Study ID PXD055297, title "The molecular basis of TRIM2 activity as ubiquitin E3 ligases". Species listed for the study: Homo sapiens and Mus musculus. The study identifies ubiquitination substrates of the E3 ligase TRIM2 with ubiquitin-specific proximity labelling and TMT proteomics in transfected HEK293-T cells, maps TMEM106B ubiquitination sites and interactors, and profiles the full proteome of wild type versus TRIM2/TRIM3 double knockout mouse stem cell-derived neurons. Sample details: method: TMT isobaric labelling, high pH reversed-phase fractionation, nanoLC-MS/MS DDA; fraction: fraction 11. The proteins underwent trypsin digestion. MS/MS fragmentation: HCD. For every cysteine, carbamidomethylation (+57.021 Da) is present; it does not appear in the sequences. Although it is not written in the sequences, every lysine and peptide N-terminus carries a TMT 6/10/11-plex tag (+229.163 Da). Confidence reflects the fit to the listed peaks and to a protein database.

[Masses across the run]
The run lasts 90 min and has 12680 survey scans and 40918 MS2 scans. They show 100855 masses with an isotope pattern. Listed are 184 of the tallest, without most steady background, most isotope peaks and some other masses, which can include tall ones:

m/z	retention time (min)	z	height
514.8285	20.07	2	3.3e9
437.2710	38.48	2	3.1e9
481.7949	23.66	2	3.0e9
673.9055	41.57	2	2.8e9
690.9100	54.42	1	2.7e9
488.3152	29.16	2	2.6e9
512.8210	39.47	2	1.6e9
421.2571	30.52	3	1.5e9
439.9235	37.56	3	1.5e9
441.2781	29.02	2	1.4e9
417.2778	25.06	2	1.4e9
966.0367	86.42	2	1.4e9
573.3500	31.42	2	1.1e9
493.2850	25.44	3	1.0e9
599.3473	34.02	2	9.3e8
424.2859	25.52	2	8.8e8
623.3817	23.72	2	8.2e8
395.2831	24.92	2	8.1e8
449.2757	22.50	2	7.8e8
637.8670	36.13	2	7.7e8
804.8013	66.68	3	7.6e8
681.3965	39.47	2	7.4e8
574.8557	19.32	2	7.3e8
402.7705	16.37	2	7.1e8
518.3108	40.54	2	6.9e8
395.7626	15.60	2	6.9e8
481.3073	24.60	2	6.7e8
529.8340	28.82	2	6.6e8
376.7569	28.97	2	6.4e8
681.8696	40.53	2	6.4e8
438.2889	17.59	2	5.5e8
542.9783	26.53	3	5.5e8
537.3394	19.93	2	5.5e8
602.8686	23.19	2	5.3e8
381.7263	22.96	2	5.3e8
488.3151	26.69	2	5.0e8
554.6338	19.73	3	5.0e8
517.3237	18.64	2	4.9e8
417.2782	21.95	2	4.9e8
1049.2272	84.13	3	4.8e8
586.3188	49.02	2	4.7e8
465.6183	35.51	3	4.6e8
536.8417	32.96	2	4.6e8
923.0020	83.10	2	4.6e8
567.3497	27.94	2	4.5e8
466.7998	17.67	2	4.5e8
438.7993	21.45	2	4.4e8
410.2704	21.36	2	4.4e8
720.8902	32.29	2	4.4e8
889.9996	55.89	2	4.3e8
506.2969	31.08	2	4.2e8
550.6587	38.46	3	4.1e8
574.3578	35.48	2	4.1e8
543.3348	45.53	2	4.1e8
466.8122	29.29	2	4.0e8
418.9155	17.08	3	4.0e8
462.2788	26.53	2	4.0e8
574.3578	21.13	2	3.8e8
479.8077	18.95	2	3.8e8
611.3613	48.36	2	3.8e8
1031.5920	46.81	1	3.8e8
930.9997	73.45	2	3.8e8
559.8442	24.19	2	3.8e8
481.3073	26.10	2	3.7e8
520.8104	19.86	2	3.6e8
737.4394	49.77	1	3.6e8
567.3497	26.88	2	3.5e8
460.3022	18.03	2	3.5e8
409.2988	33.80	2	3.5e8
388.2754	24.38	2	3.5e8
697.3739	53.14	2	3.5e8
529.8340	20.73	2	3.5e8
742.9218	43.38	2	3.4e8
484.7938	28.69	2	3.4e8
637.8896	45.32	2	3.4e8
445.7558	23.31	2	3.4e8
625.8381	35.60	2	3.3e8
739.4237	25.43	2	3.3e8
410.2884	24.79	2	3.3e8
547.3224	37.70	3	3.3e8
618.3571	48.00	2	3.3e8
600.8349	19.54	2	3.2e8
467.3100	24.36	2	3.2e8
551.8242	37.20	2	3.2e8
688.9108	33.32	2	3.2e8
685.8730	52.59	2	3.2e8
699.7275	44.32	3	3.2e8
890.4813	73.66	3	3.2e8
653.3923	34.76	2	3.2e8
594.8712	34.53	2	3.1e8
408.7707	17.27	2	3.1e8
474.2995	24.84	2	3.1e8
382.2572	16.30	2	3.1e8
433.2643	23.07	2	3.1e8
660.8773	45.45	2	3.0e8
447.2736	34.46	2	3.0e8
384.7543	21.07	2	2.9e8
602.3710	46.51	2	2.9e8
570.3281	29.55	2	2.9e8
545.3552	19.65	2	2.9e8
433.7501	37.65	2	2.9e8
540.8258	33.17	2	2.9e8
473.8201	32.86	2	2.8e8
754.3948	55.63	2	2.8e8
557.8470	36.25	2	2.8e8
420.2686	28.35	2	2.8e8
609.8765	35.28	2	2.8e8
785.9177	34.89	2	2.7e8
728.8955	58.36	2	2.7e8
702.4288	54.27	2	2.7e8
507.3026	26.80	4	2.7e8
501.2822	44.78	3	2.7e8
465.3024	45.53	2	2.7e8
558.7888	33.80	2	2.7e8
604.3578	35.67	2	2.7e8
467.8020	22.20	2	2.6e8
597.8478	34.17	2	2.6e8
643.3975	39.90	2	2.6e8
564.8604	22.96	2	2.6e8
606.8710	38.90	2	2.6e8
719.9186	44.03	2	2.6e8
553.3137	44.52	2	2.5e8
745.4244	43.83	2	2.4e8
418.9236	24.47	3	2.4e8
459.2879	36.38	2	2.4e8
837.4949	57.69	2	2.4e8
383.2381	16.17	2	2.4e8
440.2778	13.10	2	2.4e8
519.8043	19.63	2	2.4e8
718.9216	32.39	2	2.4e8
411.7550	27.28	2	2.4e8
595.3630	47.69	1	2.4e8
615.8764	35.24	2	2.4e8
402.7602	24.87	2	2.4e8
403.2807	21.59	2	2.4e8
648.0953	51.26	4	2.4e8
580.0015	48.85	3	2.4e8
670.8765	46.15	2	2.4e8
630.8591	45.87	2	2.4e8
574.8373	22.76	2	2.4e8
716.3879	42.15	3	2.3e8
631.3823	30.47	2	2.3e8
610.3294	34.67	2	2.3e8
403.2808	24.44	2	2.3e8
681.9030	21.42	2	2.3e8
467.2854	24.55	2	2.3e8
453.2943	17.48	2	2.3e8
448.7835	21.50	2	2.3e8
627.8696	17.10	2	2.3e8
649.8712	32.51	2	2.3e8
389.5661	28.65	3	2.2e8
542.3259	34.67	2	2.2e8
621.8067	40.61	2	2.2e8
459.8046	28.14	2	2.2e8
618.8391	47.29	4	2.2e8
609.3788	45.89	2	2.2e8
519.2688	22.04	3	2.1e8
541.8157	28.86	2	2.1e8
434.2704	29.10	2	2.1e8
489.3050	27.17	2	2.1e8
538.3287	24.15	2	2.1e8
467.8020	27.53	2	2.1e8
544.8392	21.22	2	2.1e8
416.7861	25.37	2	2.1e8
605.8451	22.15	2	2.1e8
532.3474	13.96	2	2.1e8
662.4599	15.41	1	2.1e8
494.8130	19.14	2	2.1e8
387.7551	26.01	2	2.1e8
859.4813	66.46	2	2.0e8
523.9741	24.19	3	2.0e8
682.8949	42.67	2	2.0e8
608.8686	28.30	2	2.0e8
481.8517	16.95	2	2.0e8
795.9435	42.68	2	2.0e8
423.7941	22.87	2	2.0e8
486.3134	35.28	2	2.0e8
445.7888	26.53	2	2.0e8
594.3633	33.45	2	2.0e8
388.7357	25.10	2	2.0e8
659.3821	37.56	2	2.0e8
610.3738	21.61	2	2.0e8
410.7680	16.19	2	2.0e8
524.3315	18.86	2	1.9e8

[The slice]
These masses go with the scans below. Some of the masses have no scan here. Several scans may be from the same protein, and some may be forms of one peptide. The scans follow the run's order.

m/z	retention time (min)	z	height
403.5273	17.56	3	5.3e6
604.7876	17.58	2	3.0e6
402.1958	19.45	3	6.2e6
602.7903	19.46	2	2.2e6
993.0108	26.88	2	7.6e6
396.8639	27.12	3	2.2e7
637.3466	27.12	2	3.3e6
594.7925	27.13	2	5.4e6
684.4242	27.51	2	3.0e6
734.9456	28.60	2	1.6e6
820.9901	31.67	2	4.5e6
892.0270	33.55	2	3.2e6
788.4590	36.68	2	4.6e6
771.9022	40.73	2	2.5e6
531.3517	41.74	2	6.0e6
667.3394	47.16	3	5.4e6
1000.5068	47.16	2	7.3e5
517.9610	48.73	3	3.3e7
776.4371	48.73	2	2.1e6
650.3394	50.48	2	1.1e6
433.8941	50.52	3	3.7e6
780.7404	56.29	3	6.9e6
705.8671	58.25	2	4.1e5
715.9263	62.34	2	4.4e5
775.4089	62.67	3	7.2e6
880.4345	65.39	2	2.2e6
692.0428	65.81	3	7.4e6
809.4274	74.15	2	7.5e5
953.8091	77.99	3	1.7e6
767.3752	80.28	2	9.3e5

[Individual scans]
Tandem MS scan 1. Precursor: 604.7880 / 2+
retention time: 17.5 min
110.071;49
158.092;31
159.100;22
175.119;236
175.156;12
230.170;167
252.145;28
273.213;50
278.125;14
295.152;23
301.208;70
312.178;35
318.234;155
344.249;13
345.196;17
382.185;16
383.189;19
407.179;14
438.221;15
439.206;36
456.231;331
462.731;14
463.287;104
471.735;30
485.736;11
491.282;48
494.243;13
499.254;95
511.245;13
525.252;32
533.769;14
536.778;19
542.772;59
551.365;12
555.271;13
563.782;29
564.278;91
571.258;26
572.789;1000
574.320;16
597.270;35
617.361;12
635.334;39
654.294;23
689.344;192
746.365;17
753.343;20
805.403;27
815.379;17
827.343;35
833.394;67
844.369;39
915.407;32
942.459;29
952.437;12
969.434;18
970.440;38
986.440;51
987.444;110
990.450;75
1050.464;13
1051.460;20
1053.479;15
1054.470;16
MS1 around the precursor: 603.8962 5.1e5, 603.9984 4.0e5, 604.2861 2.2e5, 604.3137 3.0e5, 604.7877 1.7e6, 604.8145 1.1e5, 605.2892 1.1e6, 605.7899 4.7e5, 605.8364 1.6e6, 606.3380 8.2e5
Sequences that fit: {"AW[Trp->Kynurenin]M[Oxidation]DGSHR": "90%"}
Peak annotations:
572.789,precursor-CH4SO^2
456.231,y(4)
175.119,y(1)
689.344,b(4)-CH4SO
230.170,intact tag
463.287,a(2)
301.208,b(1)
833.394,b(6)-CH4SO
273.213,a(1)
110.071,immonium H
491.282,b(2)
844.369,y(7)-CH4SO
439.206,y(4)-NH3
312.178,y(2)
158.092,y(1)-NH3
571.258,y(5)
654.294,y(6)-CH4SO
295.152,y(2)-NH3
753.343,b(4)
746.365,b(5)-CH4SO
382.185,y(3)-NH3
574.320,b(3)-CH4SO
438.221,y(4)-H2O

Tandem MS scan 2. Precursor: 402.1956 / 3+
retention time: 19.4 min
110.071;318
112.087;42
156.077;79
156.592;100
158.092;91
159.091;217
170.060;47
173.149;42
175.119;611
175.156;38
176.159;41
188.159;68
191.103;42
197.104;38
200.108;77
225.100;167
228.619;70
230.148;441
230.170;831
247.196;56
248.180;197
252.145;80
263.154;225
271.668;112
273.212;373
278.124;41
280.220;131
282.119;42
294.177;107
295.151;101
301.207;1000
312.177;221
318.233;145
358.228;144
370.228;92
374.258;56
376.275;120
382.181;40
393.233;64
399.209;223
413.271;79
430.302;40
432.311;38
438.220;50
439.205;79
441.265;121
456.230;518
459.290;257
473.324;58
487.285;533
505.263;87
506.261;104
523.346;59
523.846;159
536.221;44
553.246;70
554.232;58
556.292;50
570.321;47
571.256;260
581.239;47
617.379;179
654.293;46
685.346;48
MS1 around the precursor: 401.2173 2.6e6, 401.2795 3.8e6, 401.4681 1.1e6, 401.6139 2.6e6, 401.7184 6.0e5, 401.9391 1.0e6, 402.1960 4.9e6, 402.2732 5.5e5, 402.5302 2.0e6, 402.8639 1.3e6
Against scan 1, this peptide measures about 4.00 Da lighter. Shared peaks include that scan's b(1), y(1), y(2), y(4) and y(5). Shifted by that mass: scan 1's b(2) to 487.285.
Sequences that fit: {"AWM[Oxidation]DGSHR": "99%"}
Peak annotations:
301.207,b(1)
230.170,intact tag
175.119,y(1)
487.285,b(2)
456.230,y(4)
273.212,a(1)
110.071,immonium H
571.256,y(5)
459.290,a(2)
399.209,y(3)
312.177,y(2)
159.091,immonium W
225.100,int. SH
295.151,y(2)-NH3
156.592,y(2)^2
158.092,y(1)-NH3
439.205,y(4)-NH3
200.108,y(3)^2
553.246,y(5)-H2O
228.619,y(4)^2
554.232,y(5)-NH3
438.220,y(4)-H2O
685.346,b(4)-CH4SO
570.321,b(3)-CH4SO
654.293,y(6)-CH4SO
112.087,immonium R-NH3
282.119,int. GSH
191.103,y(3)-H2O^2
382.181,y(3)-NH3
197.104,int. SH-CO

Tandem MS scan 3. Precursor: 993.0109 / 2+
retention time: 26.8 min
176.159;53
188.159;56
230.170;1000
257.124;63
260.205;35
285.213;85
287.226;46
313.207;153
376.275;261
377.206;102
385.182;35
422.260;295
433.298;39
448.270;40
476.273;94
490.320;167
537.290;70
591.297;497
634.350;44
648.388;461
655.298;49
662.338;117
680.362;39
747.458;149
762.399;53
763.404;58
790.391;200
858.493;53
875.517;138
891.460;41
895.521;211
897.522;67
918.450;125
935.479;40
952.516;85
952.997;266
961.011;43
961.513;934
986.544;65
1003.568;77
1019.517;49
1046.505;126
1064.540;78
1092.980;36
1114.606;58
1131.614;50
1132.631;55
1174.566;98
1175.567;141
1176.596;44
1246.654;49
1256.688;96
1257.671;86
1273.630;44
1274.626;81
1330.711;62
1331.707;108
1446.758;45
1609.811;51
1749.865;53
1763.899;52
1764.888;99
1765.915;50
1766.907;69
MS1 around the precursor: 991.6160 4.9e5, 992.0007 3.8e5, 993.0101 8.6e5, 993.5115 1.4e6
Sequences that fit: {"M[Oxidation]YDAQQQQVGTNK": "99%"}
Peak annotations:
230.170,intact tag
591.297,b(3)-CH4SO
648.388,y(4)
376.275,y(1)
790.391,b(5)-CH4SO
490.320,y(2)
747.458,y(5)
1175.567,b(8)-CH4SO M+1
875.517,y(6)
1046.505,b(7)-CH4SO
918.450,b(6)-CH4SO
662.338,b(4)-CH4SO
377.206,b(1)
1174.566,b(8)-CH4SO
476.273,b(2)-CH4SO
1003.568,y(7)
986.544,y(7)-NH3
1330.711,y(10)
1114.606,y(8)-NH3
858.493,y(6)-NH3
1131.614,y(8)
655.298,b(3)
1273.630,b(9)-CH4SO
961.011,precursor-CH4SO^2
385.182,int. QQQ

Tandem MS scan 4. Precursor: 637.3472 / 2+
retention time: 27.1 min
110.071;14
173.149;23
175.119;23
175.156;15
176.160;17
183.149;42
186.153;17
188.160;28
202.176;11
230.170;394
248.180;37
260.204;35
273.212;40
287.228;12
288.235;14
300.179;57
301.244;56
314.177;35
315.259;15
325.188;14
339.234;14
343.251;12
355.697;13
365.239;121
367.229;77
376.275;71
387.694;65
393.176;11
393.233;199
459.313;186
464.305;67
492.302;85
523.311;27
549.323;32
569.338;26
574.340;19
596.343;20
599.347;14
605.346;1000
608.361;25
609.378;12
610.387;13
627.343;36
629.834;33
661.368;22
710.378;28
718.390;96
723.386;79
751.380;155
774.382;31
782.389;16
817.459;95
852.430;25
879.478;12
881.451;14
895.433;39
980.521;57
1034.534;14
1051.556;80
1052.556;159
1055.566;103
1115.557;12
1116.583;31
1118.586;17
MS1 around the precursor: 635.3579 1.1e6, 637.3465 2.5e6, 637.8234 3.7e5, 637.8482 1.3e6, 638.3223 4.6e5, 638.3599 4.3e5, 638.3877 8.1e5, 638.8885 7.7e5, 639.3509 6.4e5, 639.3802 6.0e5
Sequences that fit: {"YVGSDM[Oxidation]K": "98%"}
Peak annotations:
605.346,precursor-CH4SO^2
230.170,intact tag
393.233,b(1)
459.313,y(2)-CH4SO
751.380,b(5)
365.239,a(1)
718.390,y(5)-CH4SO
817.459,y(6)-CH4SO
492.302,b(2)
723.386,a(5)
376.275,y(1)
464.305,a(2)
549.323,b(3)
523.311,y(2)
661.368,y(4)-CH4SO
574.340,y(3)-CH4SO
782.389,y(5)
881.451,y(6)

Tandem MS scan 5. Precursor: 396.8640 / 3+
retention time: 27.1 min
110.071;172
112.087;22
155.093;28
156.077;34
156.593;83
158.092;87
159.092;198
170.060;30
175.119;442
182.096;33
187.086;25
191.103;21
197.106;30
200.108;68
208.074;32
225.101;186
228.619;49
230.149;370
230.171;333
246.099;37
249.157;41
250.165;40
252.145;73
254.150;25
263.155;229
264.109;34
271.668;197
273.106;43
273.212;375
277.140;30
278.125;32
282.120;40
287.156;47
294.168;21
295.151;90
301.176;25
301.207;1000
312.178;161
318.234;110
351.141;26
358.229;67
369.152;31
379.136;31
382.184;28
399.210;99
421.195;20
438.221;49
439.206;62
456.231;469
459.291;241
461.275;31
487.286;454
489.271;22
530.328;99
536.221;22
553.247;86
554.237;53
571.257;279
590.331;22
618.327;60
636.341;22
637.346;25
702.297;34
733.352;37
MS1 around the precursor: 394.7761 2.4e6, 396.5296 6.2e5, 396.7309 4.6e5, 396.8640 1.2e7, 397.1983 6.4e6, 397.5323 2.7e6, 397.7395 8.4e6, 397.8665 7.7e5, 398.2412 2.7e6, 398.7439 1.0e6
Against scan 2, the neutral mass is about 15.99 Da lighter. Recurring here: that scan's y(1), y(2), y(2)^2, y(3), y(3)^2, y(4), y(4)^2 and y(5).
Sequences that fit: {"AWMDGSHR": "99%"}
Peak annotations:
301.207,b(1)
456.231,y(4)
487.286,b(2)
175.119,y(1)
273.212,a(1)
230.171,intact tag
571.257,y(5)
459.291,a(2)
159.092,immonium W
110.071,immonium H
312.178,y(2)
399.210,y(3)
295.151,y(2)-NH3
158.092,y(1)-NH3
553.247,y(5)-H2O
156.593,y(2)^2
200.108,y(3)^2
439.206,y(4)-NH3
618.327,b(3)
554.237,y(5)-NH3
228.619,y(4)^2
438.221,y(4)-H2O
282.120,int. GSH
733.352,b(4)
264.109,int. GSH-H2O
702.297,y(6)
382.184,y(3)-NH3
590.331,a(3)
112.087,immonium R-NH3
294.168,y(2)-H2O
191.103,y(3)-H2O^2

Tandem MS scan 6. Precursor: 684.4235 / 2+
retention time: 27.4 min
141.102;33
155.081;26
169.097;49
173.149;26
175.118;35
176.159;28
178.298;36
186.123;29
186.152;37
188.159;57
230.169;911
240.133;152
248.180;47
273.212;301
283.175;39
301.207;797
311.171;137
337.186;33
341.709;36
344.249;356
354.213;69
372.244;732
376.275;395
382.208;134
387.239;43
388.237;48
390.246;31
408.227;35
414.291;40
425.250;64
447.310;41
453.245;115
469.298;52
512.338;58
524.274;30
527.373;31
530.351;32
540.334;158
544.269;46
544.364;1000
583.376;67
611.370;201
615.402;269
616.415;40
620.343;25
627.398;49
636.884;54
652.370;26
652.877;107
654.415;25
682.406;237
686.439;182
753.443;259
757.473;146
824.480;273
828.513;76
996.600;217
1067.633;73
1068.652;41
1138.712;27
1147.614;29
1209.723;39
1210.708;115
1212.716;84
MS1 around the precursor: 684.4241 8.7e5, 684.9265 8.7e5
Sequences that fit: {"AAPAAAAAPAK": "99%"}
Peak annotations:
544.364,y(3)
230.169,intact tag
301.207,b(1)
372.244,b(2)
376.275,y(1)
344.249,a(2)
273.212,a(1)
824.480,b(8)
615.402,y(4)
753.443,b(7)
682.406,b(6)
996.600,y(9)
611.370,b(5)
686.439,y(5)
540.334,b(4)
240.133,int. APA
757.473,y(6)
311.171,int. APAA
382.208,int. PAAAA
453.245,int. PAAAAA
828.513,y(7)
1067.633,y(10)
583.376,a(5)
512.338,a(4)
469.298,b(3)
169.097,int. AP
447.310,y(2)
141.102,int. AP-CO
654.415,a(6)

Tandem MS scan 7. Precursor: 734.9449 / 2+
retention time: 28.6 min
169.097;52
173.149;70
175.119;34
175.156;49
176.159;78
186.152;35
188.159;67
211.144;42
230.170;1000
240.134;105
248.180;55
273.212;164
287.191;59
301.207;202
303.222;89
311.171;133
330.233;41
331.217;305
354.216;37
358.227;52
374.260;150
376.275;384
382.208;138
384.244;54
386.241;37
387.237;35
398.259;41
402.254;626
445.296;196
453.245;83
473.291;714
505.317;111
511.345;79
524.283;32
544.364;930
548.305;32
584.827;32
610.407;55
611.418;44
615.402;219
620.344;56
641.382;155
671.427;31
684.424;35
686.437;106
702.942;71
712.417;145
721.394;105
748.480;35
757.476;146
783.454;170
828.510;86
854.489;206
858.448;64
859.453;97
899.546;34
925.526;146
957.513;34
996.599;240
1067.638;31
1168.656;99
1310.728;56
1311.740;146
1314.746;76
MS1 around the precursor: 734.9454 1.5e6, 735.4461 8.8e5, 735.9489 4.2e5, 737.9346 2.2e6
Relative to scan 6, this peptide measures about 101.04 Da heavier. Shared peaks include that scan's y(1), y(3), y(4), y(5), y(6), y(7), y(9) and y(10). Moved by the same mass: that scan's b(1) to 402.254 (b(2) here), b(2) to 473.291 (b(3) here), b(4) to 641.382 (b(5) here), b(5) to 712.417 (b(6) here), b(6) to 783.454 (b(7) here).
Sequences that fit: {"TAAPAAAAAPAK": "99%"}
Peak annotations:
230.170,intact tag
544.364,y(3)
473.291,b(3)
402.254,b(2)
376.275,y(1)
331.217,b(1)
996.599,y(9)
615.402,y(4)
854.489,b(8)
445.296,a(3)
783.454,b(7)
641.382,b(5)
374.260,a(2)
925.526,b(9)
757.476,y(6)
712.417,b(6)
382.208,int. PAAAA
311.171,int. AAPA
686.437,y(5)
240.134,int. AAP
303.222,a(1)
828.510,y(7)
453.245,int. PAAAAA
384.244,b(2)-H2O
169.097,int. AP
684.424,a(6)
899.546,y(8)
1067.638,y(10)

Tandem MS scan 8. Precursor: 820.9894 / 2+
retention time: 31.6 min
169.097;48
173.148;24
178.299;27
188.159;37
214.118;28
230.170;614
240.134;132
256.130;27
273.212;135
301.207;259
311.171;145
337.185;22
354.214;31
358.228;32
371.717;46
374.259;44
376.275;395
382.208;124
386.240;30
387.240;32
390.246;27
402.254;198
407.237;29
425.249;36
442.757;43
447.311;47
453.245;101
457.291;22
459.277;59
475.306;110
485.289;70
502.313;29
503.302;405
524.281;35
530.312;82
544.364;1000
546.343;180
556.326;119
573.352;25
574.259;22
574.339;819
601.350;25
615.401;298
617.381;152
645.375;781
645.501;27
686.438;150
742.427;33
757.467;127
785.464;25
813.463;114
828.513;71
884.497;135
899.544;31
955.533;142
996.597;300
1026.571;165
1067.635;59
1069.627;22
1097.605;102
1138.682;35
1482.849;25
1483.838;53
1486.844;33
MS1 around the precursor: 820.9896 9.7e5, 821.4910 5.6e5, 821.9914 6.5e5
Relative to scan 7, the neutral mass is about 172.09 Da heavier. The peaks in common include that scan's y(3), y(4), y(5), y(6), y(7), y(8), y(9) and y(10). Moved by the same mass: that scan's b(1) to 503.302 (b(3) here), b(2) to 574.339 (b(4) here), b(3) to 645.375 (b(5) here), b(5) to 813.463 (b(7) here), b(6) to 884.497 (b(8) here).
Sequences that fit: {"ATTAAPAAAAAPAK": "99%"}
Peak annotations:
544.364,y(3)
574.339,b(4)
645.375,b(5)
230.170,intact tag
503.302,b(3)
376.275,y(1)
996.597,y(9)
615.401,y(4)
301.207,b(1)
402.254,b(2)
546.343,a(4)
1026.571,b(10)
617.381,a(5)
686.438,y(5)
311.171,int. AAPA
955.533,b(9)
273.212,a(1)
884.497,b(8)
240.134,int. AAP
757.467,y(6)
382.208,int. PAAAA
556.326,b(4)-H2O
813.463,b(7)
475.306,a(3)
1097.605,b(11)
453.245,int. PAAAAA
828.513,y(7)
485.289,b(3)-H2O
1067.635,y(10)
169.097,int. AP
447.311,y(2)
374.259,a(2)
1138.682,y(11)
742.427,b(6)
899.544,y(8)
214.118,int. AAA
785.464,a(7)

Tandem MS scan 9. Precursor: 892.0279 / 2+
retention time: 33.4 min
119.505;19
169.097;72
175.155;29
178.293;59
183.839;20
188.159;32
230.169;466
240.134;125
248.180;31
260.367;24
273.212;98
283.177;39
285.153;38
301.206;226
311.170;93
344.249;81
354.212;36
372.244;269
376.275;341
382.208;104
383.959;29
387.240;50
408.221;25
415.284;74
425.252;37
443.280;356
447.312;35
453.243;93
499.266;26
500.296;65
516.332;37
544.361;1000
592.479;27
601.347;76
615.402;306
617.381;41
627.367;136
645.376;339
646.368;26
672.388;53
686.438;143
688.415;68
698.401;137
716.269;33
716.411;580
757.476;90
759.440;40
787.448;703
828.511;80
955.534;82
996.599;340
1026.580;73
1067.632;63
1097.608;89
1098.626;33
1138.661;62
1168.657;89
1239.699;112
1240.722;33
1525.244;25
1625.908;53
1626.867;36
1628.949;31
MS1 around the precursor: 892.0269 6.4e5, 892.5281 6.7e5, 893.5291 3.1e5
Relative to scan 8, this peptide measures about 142.08 Da heavier. The peaks in common include that scan's y(2), y(3), y(4), y(5), y(6), y(7), y(9) and y(10). Shifted by that mass: that scan's b(3) to 645.376 (b(5) here), b(4) to 716.411 (b(6) here), b(5) to 787.448 (b(7) here), b(7) to 955.534 (b(9) here), b(8) to 1026.580 (b(10) here).
Sequences that fit: {"AAATTAAPAAAAAPAK": "99%"}
Peak annotations:
544.361,y(3)
787.448,b(7)
716.411,b(6)
230.169,intact tag
443.280,b(3)
376.275,y(1)
996.599,y(9)
645.376,b(5)
615.402,y(4)
372.244,b(2)
301.206,b(1)
686.438,y(5)
698.401,b(6)-H2O
627.367,b(5)-H2O
240.134,int. AAP
382.208,int. PAAAA
273.212,a(1)
453.243,int. PAAAAA
311.170,int. AAPA
757.476,y(6)
1168.657,b(12)
1097.608,b(11)
955.534,b(9)
344.249,a(2)
828.511,y(7)
415.284,a(3)
1026.580,b(10)
169.097,int. AP
688.415,a(6)
1067.632,y(10)
617.381,a(5)
285.153,int. AAAA
447.312,y(2)

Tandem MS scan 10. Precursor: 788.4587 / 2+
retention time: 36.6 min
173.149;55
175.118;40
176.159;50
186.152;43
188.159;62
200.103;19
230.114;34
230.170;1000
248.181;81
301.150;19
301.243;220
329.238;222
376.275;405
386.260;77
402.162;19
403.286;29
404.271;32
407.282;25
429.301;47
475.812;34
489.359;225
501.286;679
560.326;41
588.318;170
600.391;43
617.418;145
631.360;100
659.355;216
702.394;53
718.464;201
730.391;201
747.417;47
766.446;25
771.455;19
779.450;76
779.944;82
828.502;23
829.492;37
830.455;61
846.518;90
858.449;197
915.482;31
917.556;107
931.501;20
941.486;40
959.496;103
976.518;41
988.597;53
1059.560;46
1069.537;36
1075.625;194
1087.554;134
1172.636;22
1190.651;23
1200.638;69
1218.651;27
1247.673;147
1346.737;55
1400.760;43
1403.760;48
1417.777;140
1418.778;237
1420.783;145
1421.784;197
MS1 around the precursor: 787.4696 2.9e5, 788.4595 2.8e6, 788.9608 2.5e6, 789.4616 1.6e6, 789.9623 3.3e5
Sequences that fit: {"VGDSAAQTQLK": "99%"}
Peak annotations:
230.170,intact tag
501.286,b(3)
376.275,y(1)
489.359,y(2)
329.238,b(1)
301.243,a(1)
659.355,b(5)
730.391,b(6)
718.464,y(4)
858.449,b(7)
1075.625,y(8)
588.318,b(4)
1247.673,y(10)
617.418,y(3)
1087.554,b(9)
917.556,y(6)
959.496,b(8)
631.360,a(5)
846.518,y(5)
779.944,precursor-NH3^2
386.260,b(2)
779.450,precursor-H2O^2
1200.638,b(10)
830.455,a(7)
988.597,y(7)
702.394,a(6)
1059.560,a(9)
600.391,y(3)-NH3
560.326,a(4)
941.486,b(8)-H2O
829.492,y(5)-NH3
1069.537,b(9)-H2O
230.114,int. QT
1190.651,y(9)
1172.636,y(9)-H2O
931.501,a(8)
200.103,int. AQ
301.150,int. AQT

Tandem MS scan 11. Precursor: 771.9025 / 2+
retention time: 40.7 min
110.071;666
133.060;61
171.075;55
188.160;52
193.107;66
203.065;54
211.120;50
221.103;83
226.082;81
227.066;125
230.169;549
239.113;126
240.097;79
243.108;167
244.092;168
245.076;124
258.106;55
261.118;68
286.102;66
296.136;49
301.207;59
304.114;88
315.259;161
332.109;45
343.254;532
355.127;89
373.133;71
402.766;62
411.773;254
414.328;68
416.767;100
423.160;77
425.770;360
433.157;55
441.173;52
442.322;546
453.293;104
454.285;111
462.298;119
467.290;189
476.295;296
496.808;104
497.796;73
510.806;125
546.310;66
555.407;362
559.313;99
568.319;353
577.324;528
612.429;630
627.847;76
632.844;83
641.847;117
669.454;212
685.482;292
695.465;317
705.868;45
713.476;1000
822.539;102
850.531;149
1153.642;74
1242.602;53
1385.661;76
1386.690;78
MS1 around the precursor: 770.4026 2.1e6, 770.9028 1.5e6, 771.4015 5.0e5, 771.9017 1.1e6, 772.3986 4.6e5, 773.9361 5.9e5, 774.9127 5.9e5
Sequences that fit: {"LVLGTHTSDEQN": "99%"}
Peak annotations:
713.476,b(5)
110.071,immonium H
612.429,b(4)
230.169,intact tag
442.322,b(2)
343.254,b(1)
577.324,b(9)^2
555.407,b(3)
425.770,b(6)^2
568.319,b(9)-H2O^2
695.465,b(5)-H2O
476.295,b(7)^2
685.482,a(5)
467.290,b(7)-H2O^2
244.092,y(2)-NH3
243.108,y(2)-H2O
315.259,a(1)
850.531,b(6)
239.113,int. TH
227.066,int. DE-H2O
510.806,b(8)-H2O^2
245.076,int. DE
641.847,b(10)^2
822.539,a(6)
416.767,b(6)-H2O^2
304.114,int. TSD
632.844,b(10)-H2O^2
221.103,int. TH-H2O
240.097,int. EQ-H2O
1153.642,b(9)
373.133,y(3)-NH3
414.328,a(2)
261.118,y(2)
286.102,int. TSD-H2O
133.060,y(1)
258.106,int. EQ
433.157,int. TSDE
203.065,int. SD
441.173,int. HTSD
211.120,int. TH-CO
296.136,int. GTH
332.109,int. SDE
705.868,b(11)^2

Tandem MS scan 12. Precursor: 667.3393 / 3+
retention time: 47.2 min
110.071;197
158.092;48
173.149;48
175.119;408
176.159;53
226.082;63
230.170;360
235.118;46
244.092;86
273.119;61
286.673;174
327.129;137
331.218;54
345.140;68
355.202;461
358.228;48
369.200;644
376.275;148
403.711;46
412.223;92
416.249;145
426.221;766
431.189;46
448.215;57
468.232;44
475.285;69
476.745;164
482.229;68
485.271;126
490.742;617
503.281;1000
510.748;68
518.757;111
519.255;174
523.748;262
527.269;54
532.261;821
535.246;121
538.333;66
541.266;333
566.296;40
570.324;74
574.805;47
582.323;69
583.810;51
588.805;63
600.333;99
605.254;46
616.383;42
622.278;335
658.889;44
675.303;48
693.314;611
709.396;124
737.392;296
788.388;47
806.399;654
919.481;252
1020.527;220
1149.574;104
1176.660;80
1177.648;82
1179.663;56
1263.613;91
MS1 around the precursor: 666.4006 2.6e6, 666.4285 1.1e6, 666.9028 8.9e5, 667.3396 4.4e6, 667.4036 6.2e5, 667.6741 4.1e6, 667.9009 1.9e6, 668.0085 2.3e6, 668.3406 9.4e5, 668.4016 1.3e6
Sequences that fit: {"WSPHNETILASSGTDR": "99%"}
Peak annotations:
503.281,b(2)
532.261,b(7)-H2O^2
426.221,b(5)^2
806.399,y(8)
369.200,b(4)^2
490.742,b(6)^2
693.314,y(7)
175.119,y(1)
230.170,intact tag
622.278,y(6)
541.266,b(7)^2
737.392,b(4)
919.481,y(9)
1020.527,y(10)
110.071,immonium H
416.249,b(1)
327.129,int. NET-H2O
485.271,b(2)-H2O
709.396,a(4)
535.246,y(5)
1149.574,y(11)
600.333,b(3)
1263.613,y(12)
244.092,int. NE
475.285,a(2)
582.323,b(3)-H2O
345.140,int. NET
482.229,b(6)-NH3^2
226.082,int. NE-H2O
588.805,b(8)-H2O^2
273.119,y(2)-NH3
448.215,y(4)
158.092,y(1)-NH3
675.303,y(7)-H2O
788.388,y(8)-H2O
235.118,int. PH
605.254,y(6)-NH3
431.189,y(4)-NH3

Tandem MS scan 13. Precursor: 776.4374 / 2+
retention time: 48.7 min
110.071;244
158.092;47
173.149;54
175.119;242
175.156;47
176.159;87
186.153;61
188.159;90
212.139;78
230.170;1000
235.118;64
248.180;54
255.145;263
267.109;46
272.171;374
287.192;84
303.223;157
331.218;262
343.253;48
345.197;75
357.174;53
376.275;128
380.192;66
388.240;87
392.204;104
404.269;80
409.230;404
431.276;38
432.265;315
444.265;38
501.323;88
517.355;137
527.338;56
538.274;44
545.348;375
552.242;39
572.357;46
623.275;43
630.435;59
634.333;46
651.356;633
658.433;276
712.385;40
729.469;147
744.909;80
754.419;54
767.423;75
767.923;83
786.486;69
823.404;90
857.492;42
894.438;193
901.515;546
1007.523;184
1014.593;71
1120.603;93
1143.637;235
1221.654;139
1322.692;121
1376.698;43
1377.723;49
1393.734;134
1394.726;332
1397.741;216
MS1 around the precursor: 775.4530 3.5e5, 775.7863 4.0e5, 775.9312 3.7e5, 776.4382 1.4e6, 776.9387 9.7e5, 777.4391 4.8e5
Sequences that fit: {"TTLLAGDIEHPR": "99%"}
Peak annotations:
230.170,intact tag
651.356,y(5)
901.515,b(7)
409.230,y(3)
545.348,b(3)
272.171,y(2)
432.265,b(2)
658.433,b(4)
255.145,y(2)-NH3
331.218,b(1)
110.071,immonium H
175.119,y(1)
1143.637,b(9)
894.438,y(8)
1007.523,y(9)
303.223,a(1)
729.469,b(5)
1221.654,y(11)
517.355,a(3)
392.204,y(3)-NH3
1120.603,y(10)
823.404,y(7)
767.923,precursor-NH3^2
404.269,a(2)
1014.593,b(8)
786.486,b(6)
380.192,int. IEH
235.118,int. HP
630.435,a(4)
527.338,b(3)-H2O
357.174,int. LAGD
158.092,y(1)-NH3
634.333,y(5)-NH3
267.109,int. EH
538.274,y(4)

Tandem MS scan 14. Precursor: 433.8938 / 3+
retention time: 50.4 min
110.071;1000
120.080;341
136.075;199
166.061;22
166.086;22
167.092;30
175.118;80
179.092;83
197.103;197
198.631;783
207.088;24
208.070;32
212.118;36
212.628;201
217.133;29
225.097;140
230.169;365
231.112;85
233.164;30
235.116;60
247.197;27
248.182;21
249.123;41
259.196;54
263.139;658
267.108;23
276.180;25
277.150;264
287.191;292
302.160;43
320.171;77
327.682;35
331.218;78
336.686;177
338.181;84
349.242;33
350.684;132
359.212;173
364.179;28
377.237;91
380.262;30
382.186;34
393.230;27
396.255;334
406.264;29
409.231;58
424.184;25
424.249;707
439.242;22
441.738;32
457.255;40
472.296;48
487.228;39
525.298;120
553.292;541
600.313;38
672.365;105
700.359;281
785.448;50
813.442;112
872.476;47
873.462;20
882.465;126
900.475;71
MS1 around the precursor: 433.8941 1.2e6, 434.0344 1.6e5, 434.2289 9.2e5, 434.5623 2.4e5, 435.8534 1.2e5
Sequences that fit: {"GHEFLSHPF": "99%"}
Peak annotations:
110.071,immonium H
424.249,b(2)
263.139,y(2)
553.292,b(3)
230.169,intact tag
120.080,immonium F
396.255,a(2)
287.191,b(1)
700.359,b(4)
277.150,b(3)^2
212.628,b(2)^2
197.103,int. SH-CO
225.097,int. SH
350.684,b(4)^2
882.465,b(6)-H2O
525.298,a(3)
813.442,b(5)
672.365,a(4)
338.181,int. LSH
320.171,int. LSH-H2O
900.475,b(6)
235.116,int. HP
259.196,a(1)
785.448,a(5)
872.476,a(6)
487.228,y(4)
600.313,y(5)
382.186,y(3)-H2O
441.738,b(6)-H2O^2
207.088,int. SH-H2O
267.108,int. HE
166.086,y(1)

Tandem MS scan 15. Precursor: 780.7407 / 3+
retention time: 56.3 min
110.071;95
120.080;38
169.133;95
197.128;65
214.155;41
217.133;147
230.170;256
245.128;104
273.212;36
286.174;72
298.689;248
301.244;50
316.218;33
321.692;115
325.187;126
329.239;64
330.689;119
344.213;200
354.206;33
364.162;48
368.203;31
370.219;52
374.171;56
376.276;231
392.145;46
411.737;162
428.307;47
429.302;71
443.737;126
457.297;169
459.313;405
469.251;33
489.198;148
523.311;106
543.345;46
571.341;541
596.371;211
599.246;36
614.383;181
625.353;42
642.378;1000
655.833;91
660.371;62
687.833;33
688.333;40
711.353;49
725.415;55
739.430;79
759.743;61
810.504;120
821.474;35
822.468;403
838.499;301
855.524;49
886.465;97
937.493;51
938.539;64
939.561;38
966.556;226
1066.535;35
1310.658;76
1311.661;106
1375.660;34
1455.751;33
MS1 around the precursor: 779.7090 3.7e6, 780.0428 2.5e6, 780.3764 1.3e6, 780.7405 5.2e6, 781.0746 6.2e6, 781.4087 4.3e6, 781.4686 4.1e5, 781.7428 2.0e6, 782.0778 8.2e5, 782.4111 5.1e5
Sequences that fit: {"NLNAPVQPFEDPEHM[Oxidation]K": "99%"}
Peak annotations:
642.378,b(4)
571.341,b(3)
459.313,y(2)-CH4SO
822.468,y(5)-CH4SO
838.499,b(6)
230.170,intact tag
298.689,y(3)-CH4SO^2
376.276,y(1)
966.556,b(7)
596.371,y(3)-CH4SO
344.213,b(1)
614.383,a(4)
457.297,b(2)
411.737,y(5)-CH4SO^2
489.198,int. PFED
217.133,int. PF-CO
325.187,int. PVQ
443.737,y(5)^2
810.504,a(6)
330.689,y(3)^2
523.311,y(2)
1311.661,y(9)-CH4SO M+1
245.128,int. PF
886.465,y(5)
169.133,int. PV-CO
110.071,immonium H
655.833,y(9)-CH4SO^2
739.430,b(5)
1310.658,y(9)-CH4SO
429.302,a(2)
197.128,int. PV
660.371,y(3)
374.171,int. PFE
725.415,y(4)-CH4SO
937.493,y(6)-CH4SO
364.162,int. PEH
543.345,a(3)
392.145,int. FED
625.353,b(4)-NH3
688.333,y(9)^2 M+1
120.080,immonium F
821.474,b(6)-NH3
1066.535,y(7)-CH4SO
316.218,a(1)
687.833,y(9)^2

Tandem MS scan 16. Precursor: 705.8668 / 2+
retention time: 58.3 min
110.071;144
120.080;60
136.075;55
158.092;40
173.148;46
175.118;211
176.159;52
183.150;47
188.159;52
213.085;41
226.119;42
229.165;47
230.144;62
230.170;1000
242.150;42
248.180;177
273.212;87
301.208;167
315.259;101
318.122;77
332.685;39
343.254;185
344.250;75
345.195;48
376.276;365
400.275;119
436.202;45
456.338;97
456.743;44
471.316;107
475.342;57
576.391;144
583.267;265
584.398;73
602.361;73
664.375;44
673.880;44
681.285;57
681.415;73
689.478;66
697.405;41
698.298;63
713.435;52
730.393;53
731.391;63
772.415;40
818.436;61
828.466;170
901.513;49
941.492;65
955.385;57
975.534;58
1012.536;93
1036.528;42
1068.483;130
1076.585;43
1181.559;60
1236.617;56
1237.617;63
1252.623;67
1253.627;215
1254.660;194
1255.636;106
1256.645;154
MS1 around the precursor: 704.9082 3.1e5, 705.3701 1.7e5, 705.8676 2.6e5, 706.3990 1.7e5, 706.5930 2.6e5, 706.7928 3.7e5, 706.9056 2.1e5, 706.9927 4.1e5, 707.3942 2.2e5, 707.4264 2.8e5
Sequences that fit: {"ILQEDFTCR": "99%"}
Peak annotations:
230.170,intact tag
583.267,y(4)
175.118,y(1)
343.254,b(1)
828.466,b(5)
1068.483,y(8)
315.259,a(1)
456.338,b(2)
318.122,y(2)-NH3
584.398,b(3)
698.298,y(5)
1237.617,b(8) M+1
120.080,immonium F
975.534,b(6)
955.385,y(7)
1236.617,b(8)
713.435,b(4)
436.202,y(3)
1076.585,b(7)
158.092,y(1)-NH3

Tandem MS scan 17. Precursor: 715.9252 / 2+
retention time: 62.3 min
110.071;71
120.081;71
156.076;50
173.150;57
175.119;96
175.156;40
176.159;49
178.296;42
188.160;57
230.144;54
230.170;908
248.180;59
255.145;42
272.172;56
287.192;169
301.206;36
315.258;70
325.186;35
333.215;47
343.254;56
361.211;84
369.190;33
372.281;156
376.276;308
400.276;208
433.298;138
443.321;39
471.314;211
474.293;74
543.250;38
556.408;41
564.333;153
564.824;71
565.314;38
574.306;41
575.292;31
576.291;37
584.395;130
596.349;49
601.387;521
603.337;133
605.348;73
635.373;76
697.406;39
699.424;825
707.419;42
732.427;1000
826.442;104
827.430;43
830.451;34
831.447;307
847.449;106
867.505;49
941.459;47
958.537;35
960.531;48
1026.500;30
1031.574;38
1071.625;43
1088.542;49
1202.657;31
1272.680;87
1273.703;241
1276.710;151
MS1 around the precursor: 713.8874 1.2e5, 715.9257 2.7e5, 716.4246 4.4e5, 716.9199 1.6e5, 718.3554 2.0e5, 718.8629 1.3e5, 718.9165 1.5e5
Sequences that fit: {"GIALDPAMGK": "99%"}
Peak annotations:
732.427,y(5)
230.170,intact tag
699.424,b(5)
376.276,y(1)
471.314,b(3)
400.276,b(2)
287.192,b(1)
372.281,a(2)
564.333,y(3)
433.298,y(2)
584.395,b(4)
847.449,y(6)
635.373,y(4)
867.505,b(7)
960.531,y(7)
707.419,precursor-NH3^2
443.321,a(3)
1031.574,y(8)

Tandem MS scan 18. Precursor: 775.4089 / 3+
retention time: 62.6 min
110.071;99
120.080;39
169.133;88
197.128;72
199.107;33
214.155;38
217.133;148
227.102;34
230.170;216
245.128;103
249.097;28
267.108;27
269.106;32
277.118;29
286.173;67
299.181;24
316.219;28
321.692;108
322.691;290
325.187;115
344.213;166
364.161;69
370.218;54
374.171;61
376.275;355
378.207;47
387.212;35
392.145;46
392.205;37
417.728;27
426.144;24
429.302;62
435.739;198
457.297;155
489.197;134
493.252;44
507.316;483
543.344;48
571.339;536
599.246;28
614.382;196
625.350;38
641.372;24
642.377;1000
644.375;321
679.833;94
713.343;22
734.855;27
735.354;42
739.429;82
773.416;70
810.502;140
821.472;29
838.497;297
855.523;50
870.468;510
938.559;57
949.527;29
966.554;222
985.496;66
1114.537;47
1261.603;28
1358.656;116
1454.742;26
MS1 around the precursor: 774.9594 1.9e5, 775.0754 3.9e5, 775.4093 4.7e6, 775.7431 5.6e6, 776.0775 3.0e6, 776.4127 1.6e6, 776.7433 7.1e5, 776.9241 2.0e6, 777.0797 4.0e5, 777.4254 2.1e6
Compared with scan 15, the neutral mass is about 16.00 Da lighter. The peaks in common include scan 15's b(1), b(2), b(3), b(4), b(5), b(6), b(7) and y(1). Shifted by that mass, divided by the ion's charge: that scan's y(2) to 507.316, y(3) to 644.375, y(3)^2 to 322.691, y(5) to 870.468, y(5)^2 to 435.739.
Sequences that fit: {"NLNAPVQPFEDPEHMK": "99%"}
Peak annotations:
642.377,b(4)
571.339,b(3)
870.468,y(5)
507.316,y(2)
376.275,y(1)
644.375,y(3)
838.497,b(6)
322.691,y(3)^2
966.554,b(7)
230.170,intact tag
435.739,y(5)^2
614.382,a(4)
344.213,b(1)
457.297,b(2)
217.133,int. PF-CO
810.502,a(6)
489.197,int. PFED
1358.656,y(9)
325.187,int. PVQ
245.128,int. PF
110.071,immonium H
679.833,y(9)^2
169.133,int. PV-CO
739.429,b(5)
197.128,int. PV
773.416,y(4)
364.161,int. PEH
985.496,y(6)
429.302,a(2)
374.171,int. PFE
938.559,a(7)
543.344,a(3)
378.207,y(4)-H2O^2
1114.537,y(7)
392.145,int. FED
493.252,y(6)^2
735.354,y(10)-NH3^2
120.080,immonium F
625.350,b(4)-NH3
387.212,y(4)^2
227.102,int. PE
199.107,int. PE-CO
269.106,int. HM
949.527,b(7)-NH3
277.118,int. FE
821.472,b(6)-NH3
249.097,int. EH-H2O
316.219,a(1)
1261.603,y(8)
267.108,int. EH
734.855,y(10)-H2O^2
1454.742,b(11)

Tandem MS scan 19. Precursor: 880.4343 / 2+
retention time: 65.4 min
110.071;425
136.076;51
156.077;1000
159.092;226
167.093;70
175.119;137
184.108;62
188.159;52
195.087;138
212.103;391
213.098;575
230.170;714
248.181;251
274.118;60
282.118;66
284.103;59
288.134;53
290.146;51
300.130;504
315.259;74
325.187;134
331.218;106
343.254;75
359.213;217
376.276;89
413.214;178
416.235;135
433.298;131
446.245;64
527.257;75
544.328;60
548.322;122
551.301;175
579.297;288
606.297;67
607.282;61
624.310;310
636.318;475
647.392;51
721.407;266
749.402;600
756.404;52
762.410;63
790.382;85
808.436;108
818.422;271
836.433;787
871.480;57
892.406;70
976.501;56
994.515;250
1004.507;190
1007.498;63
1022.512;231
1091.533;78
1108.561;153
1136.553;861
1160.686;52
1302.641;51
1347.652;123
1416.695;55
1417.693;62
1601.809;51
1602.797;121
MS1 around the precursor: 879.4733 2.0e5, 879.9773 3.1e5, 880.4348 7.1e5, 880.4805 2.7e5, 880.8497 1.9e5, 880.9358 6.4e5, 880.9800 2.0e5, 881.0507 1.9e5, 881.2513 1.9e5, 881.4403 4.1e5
Sequences that fit: {"EGYGLSWNPNLSGH": "99%"}
Peak annotations:
156.077,y(1)
1136.553,b(8)
836.433,b(6)
230.170,intact tag
749.402,b(5)
213.098,y(2)
300.130,y(3)
636.318,b(4)
110.071,immonium H
212.103,int. NP
624.310,y(6)
579.297,b(3)
818.422,b(6)-H2O
721.407,a(5)
994.515,a(7)
1022.512,b(7)
159.092,immonium W
359.213,b(1)
1004.507,b(7)-H2O
413.214,y(4)
551.301,a(3)
1108.561,a(8)
195.087,y(2)-H2O
416.235,b(2)
325.187,int. PNL
1347.652,b(10)
808.436,a(6)
331.218,a(1)
527.257,y(5)
606.297,y(6)-H2O
282.118,y(3)-H2O
184.108,int. NP-CO
607.282,y(6)-NH3
274.118,int. SW
136.076,immonium Y

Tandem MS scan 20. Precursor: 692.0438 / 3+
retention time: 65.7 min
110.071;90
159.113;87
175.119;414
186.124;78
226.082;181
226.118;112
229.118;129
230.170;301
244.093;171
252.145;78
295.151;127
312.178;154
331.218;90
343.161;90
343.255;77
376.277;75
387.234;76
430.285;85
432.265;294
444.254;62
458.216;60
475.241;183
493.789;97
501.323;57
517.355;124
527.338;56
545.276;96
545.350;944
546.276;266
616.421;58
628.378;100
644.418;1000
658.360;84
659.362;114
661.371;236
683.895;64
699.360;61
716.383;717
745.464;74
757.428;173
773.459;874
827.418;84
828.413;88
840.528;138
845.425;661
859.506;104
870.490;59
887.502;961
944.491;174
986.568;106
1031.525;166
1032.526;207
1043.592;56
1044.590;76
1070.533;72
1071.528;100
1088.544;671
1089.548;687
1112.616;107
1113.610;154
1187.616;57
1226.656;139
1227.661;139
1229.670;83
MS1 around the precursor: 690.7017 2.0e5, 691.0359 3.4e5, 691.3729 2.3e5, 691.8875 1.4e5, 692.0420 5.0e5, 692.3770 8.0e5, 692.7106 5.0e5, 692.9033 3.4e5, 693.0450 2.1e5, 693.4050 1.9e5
Sequences that fit: {"TTIVENVGSVEGLAYHR": "99%"}
Peak annotations:
644.418,b(4)
887.502,b(6)
545.350,b(3)
773.459,b(5)
716.383,y(6)
1089.548,y(10) M+1
1088.544,y(10)
845.425,y(7)
175.119,y(1)
230.170,intact tag
432.265,b(2)
546.276,y(4)
1032.526,y(9) M+1
475.241,y(3)
226.082,int. EN-H2O
944.491,y(8)
244.093,int. EN
1031.525,y(9)
312.178,y(2)
229.118,int. VE
295.151,y(2)-NH3
517.355,a(3)
659.362,y(5)
1112.616,b(9)-H2O
986.568,b(7)
859.506,a(6)
1071.528,y(10)-NH3
343.161,int. VEN
331.218,b(1)
110.071,immonium H
827.418,y(7)-H2O
745.464,a(5)
1070.533,y(10)-H2O
699.360,y(6)-NH3
458.216,y(3)-NH3
616.421,a(4)
1187.616,y(11)
527.338,b(3)-H2O
1043.592,b(8)
Looks chimeric with: AEDLVPGLVSR, charge 2, m/z 692.90; its peaks: b(3) 545.276, y(6) 628.378, b(4) 658.360, b(5) 757.428, y(8) 840.528

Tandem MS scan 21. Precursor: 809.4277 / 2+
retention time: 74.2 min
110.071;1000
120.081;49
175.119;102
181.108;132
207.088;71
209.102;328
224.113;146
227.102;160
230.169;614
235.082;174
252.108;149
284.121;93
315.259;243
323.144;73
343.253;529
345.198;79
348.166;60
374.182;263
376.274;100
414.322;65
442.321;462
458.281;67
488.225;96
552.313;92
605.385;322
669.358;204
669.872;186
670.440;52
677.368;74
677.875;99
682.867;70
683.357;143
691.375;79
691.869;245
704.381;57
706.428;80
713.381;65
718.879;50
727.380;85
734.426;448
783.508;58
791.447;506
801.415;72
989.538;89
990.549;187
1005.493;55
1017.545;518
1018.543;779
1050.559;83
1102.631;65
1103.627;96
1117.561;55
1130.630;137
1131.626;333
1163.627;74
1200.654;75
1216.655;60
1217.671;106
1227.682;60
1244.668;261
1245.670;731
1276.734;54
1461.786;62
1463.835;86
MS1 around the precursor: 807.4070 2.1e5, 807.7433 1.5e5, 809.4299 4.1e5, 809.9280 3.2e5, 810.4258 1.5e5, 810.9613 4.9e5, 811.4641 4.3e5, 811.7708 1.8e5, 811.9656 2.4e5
Sequences that fit: {"IVYEGPELNHAF": "99%"}
Peak annotations:
110.071,immonium H
230.169,intact tag
343.253,b(1)
1017.545,b(7)
791.447,b(5)
442.321,b(2)
734.426,b(4)
209.102,int. HA
605.385,b(3)
374.182,y(3)
1244.668,b(9)
315.259,a(1)
227.102,int. PE
252.108,int. NH
224.113,int. NH-CO
1130.630,b(8)
181.108,int. HA-CO
488.225,y(4)
284.121,int. EGP
706.428,a(4)
691.375,b(10)^2
323.144,int. NHA
1102.631,a(8)
414.322,a(2)
120.081,immonium F

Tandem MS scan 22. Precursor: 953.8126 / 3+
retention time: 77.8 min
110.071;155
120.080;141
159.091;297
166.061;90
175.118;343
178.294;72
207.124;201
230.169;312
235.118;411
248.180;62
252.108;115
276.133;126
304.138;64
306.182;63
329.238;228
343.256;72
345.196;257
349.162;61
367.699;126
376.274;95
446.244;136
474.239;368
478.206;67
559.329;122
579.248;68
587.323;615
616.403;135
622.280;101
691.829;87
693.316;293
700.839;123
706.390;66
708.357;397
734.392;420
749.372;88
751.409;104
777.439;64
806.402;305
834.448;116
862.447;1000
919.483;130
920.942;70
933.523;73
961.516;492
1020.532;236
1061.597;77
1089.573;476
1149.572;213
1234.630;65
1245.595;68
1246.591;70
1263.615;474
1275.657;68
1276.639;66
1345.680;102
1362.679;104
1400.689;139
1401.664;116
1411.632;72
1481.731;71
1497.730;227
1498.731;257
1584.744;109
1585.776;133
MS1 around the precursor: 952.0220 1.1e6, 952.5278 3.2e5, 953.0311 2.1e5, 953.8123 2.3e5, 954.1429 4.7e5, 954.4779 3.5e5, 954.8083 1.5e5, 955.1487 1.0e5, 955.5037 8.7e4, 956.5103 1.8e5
Against scan 12, the neutral mass is about 859.42 Da heavier. Recurring here: scan 12's y(1), y(6), y(7), y(8), y(9), y(10), y(11) and y(12). Shifted by that mass: scan 12's b(1) to 1275.657 (b(8) here), b(2) to 1362.679 (b(9) here).
Sequences that fit: {"DEIFQVQWSPHNETILASSGTDR": "99%"}
Peak annotations:
862.447,b(5)
587.323,b(3)
961.516,b(6)
1089.573,b(7)
1263.615,y(12)
734.392,b(4)
235.118,int. PH
474.239,b(2)
175.118,y(1)
230.169,intact tag
806.402,y(8)
159.091,immonium W
693.316,y(7)
345.196,b(1)
1498.731,y(14) M+1
1020.532,y(10)
1497.730,y(14)
1149.572,y(11)
207.124,int. PH-CO
110.071,immonium H
120.080,immonium F
1400.689,y(13)
446.244,a(2)
919.483,y(9)
276.133,int. FQ
700.839,y(13)^2
559.329,a(3)
252.108,int. HN
1584.744,y(15)
1362.679,b(9)
622.280,y(6)
749.372,y(14)^2
691.829,y(13)-H2O^2
933.523,a(6)
1246.591,y(12)-NH3
1245.595,y(12)-H2O
579.248,int. PHNET
1275.657,b(8)
478.206,int. PHNE
1276.639,b(21)-H2O^2
349.162,int. PHN

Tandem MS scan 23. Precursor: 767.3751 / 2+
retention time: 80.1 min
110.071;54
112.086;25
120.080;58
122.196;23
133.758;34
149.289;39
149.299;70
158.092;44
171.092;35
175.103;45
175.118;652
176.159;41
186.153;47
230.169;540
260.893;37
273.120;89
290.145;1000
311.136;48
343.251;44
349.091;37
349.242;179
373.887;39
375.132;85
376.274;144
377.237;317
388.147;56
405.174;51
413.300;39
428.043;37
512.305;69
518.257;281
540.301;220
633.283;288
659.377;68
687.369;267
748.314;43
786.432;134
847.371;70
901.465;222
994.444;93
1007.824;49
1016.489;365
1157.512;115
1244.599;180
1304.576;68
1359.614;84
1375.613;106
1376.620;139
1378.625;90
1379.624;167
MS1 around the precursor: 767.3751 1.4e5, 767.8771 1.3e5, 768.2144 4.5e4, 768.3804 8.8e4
Sequences that fit: {"FYFVDDIDDR": "99%"}
Peak annotations:
290.145,y(2)
175.118,y(1)
230.169,intact tag
1016.489,b(6)
377.237,b(1)
633.283,y(5)
518.257,y(4)
687.369,b(3)
901.465,b(5)
540.301,b(2)
1244.599,b(8)
349.242,a(1)
786.432,b(4)
1157.512,y(9)
994.444,y(8)
273.120,y(2)-NH3
1359.614,b(9)
847.371,y(7)
512.305,a(2)
659.377,a(3)
120.080,immonium F
388.147,y(3)-NH3
405.174,y(3)
311.136,int. YF
158.092,y(1)-NH3
748.314,y(6)
112.086,immonium R-NH3

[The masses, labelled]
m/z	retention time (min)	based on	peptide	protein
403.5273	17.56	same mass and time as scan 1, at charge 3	AW[Trp->Kynurenin]M[Oxidation]DGSHR	Lrp1
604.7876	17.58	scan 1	AW[Trp->Kynurenin]M[Oxidation]DGSHR	Lrp1
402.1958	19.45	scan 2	AWM[Oxidation]DGSHR	Lrp1
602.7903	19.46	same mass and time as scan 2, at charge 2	AWM[Oxidation]DGSHR	Lrp1
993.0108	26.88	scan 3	M[Oxidation]YDAQQQQVGTNK	Lrp1
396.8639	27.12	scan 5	AWMDGSHR	Lrp1
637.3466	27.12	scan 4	YVGSDM[Oxidation]K	Lrp1
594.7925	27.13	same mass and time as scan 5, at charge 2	AWMDGSHR	Lrp1
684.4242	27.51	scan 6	AAPAAAAAPAK	Rplp0 (or a close relative)
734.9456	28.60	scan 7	TAAPAAAAAPAK	Rplp0 (or a close relative)
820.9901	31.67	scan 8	ATTAAPAAAAAPAK	Rplp0
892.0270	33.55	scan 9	AAATTAAPAAAAAPAK	Rplp0
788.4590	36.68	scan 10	VGDSAAQTQLK	Lrp1
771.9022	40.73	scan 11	LVLGTHTSDEQN	Rbbp4 (or a close relative)
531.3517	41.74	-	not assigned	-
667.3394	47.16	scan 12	WSPHNETILASSGTDR	Rbbp4 (or a close relative)
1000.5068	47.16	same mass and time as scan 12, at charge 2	WSPHNETILASSGTDR	Rbbp4 (or a close relative)
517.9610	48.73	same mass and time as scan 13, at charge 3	TTLLAGDIEHPR	Lrp1
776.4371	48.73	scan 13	TTLLAGDIEHPR	Lrp1
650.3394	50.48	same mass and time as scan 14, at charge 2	GHEFLSHPF	Lrp1
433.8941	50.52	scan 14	GHEFLSHPF	Lrp1
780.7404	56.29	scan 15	NLNAPVQPFEDPEHM[Oxidation]K	Lrp1
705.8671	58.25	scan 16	ILQEDFTCR	Lrp1
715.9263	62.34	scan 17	GIALDPAMGK	Lrp1
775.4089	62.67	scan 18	NLNAPVQPFEDPEHMK	Lrp1
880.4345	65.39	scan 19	EGYGLSWNPNLSGH	Rbbp4
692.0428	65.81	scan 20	TTIVENVGSVEGLAYHR	Lrp1
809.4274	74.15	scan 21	IVYEGPELNHAF	Lrp1
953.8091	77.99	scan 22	DEIFQVQWSPHNETILASSGTDR	Rbbp4
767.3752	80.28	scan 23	FYFVDDIDDR	Lrp1

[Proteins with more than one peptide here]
- Scans 1, 2, 3, 4, 5, 10, 13, 14, 15, 16, 17, 18, 20, 21 and 23: 12 peptides of Prolow-density lipoprotein receptor-related protein 1 (Lrp1, Q91ZX7). These scans cover residues 248-258, 295-304, 328-337, 683-690, 736-747, 795-807, 1380-1391, 1475-1483, 2220-2235, 2277-2293, 2449-2455 and 2511-2519 of its 4545 residues.
- Scans 6, 7, 8 and 9: 4 peptides of Large ribosomal subunit protein uL10 (Rplp0, P14869). These scans cover residues 282-297 of its 317 residues. 2 of the peptides could also come from a close relative.
- Scans 11, 12, 19 and 22: 4 peptides of Histone-binding protein RBBP4 (Rbbp4, Q60972). These scans cover residues 66-77, 179-192 and 318-340 of its 425 residues. 2 of the peptides could also come from a close relative.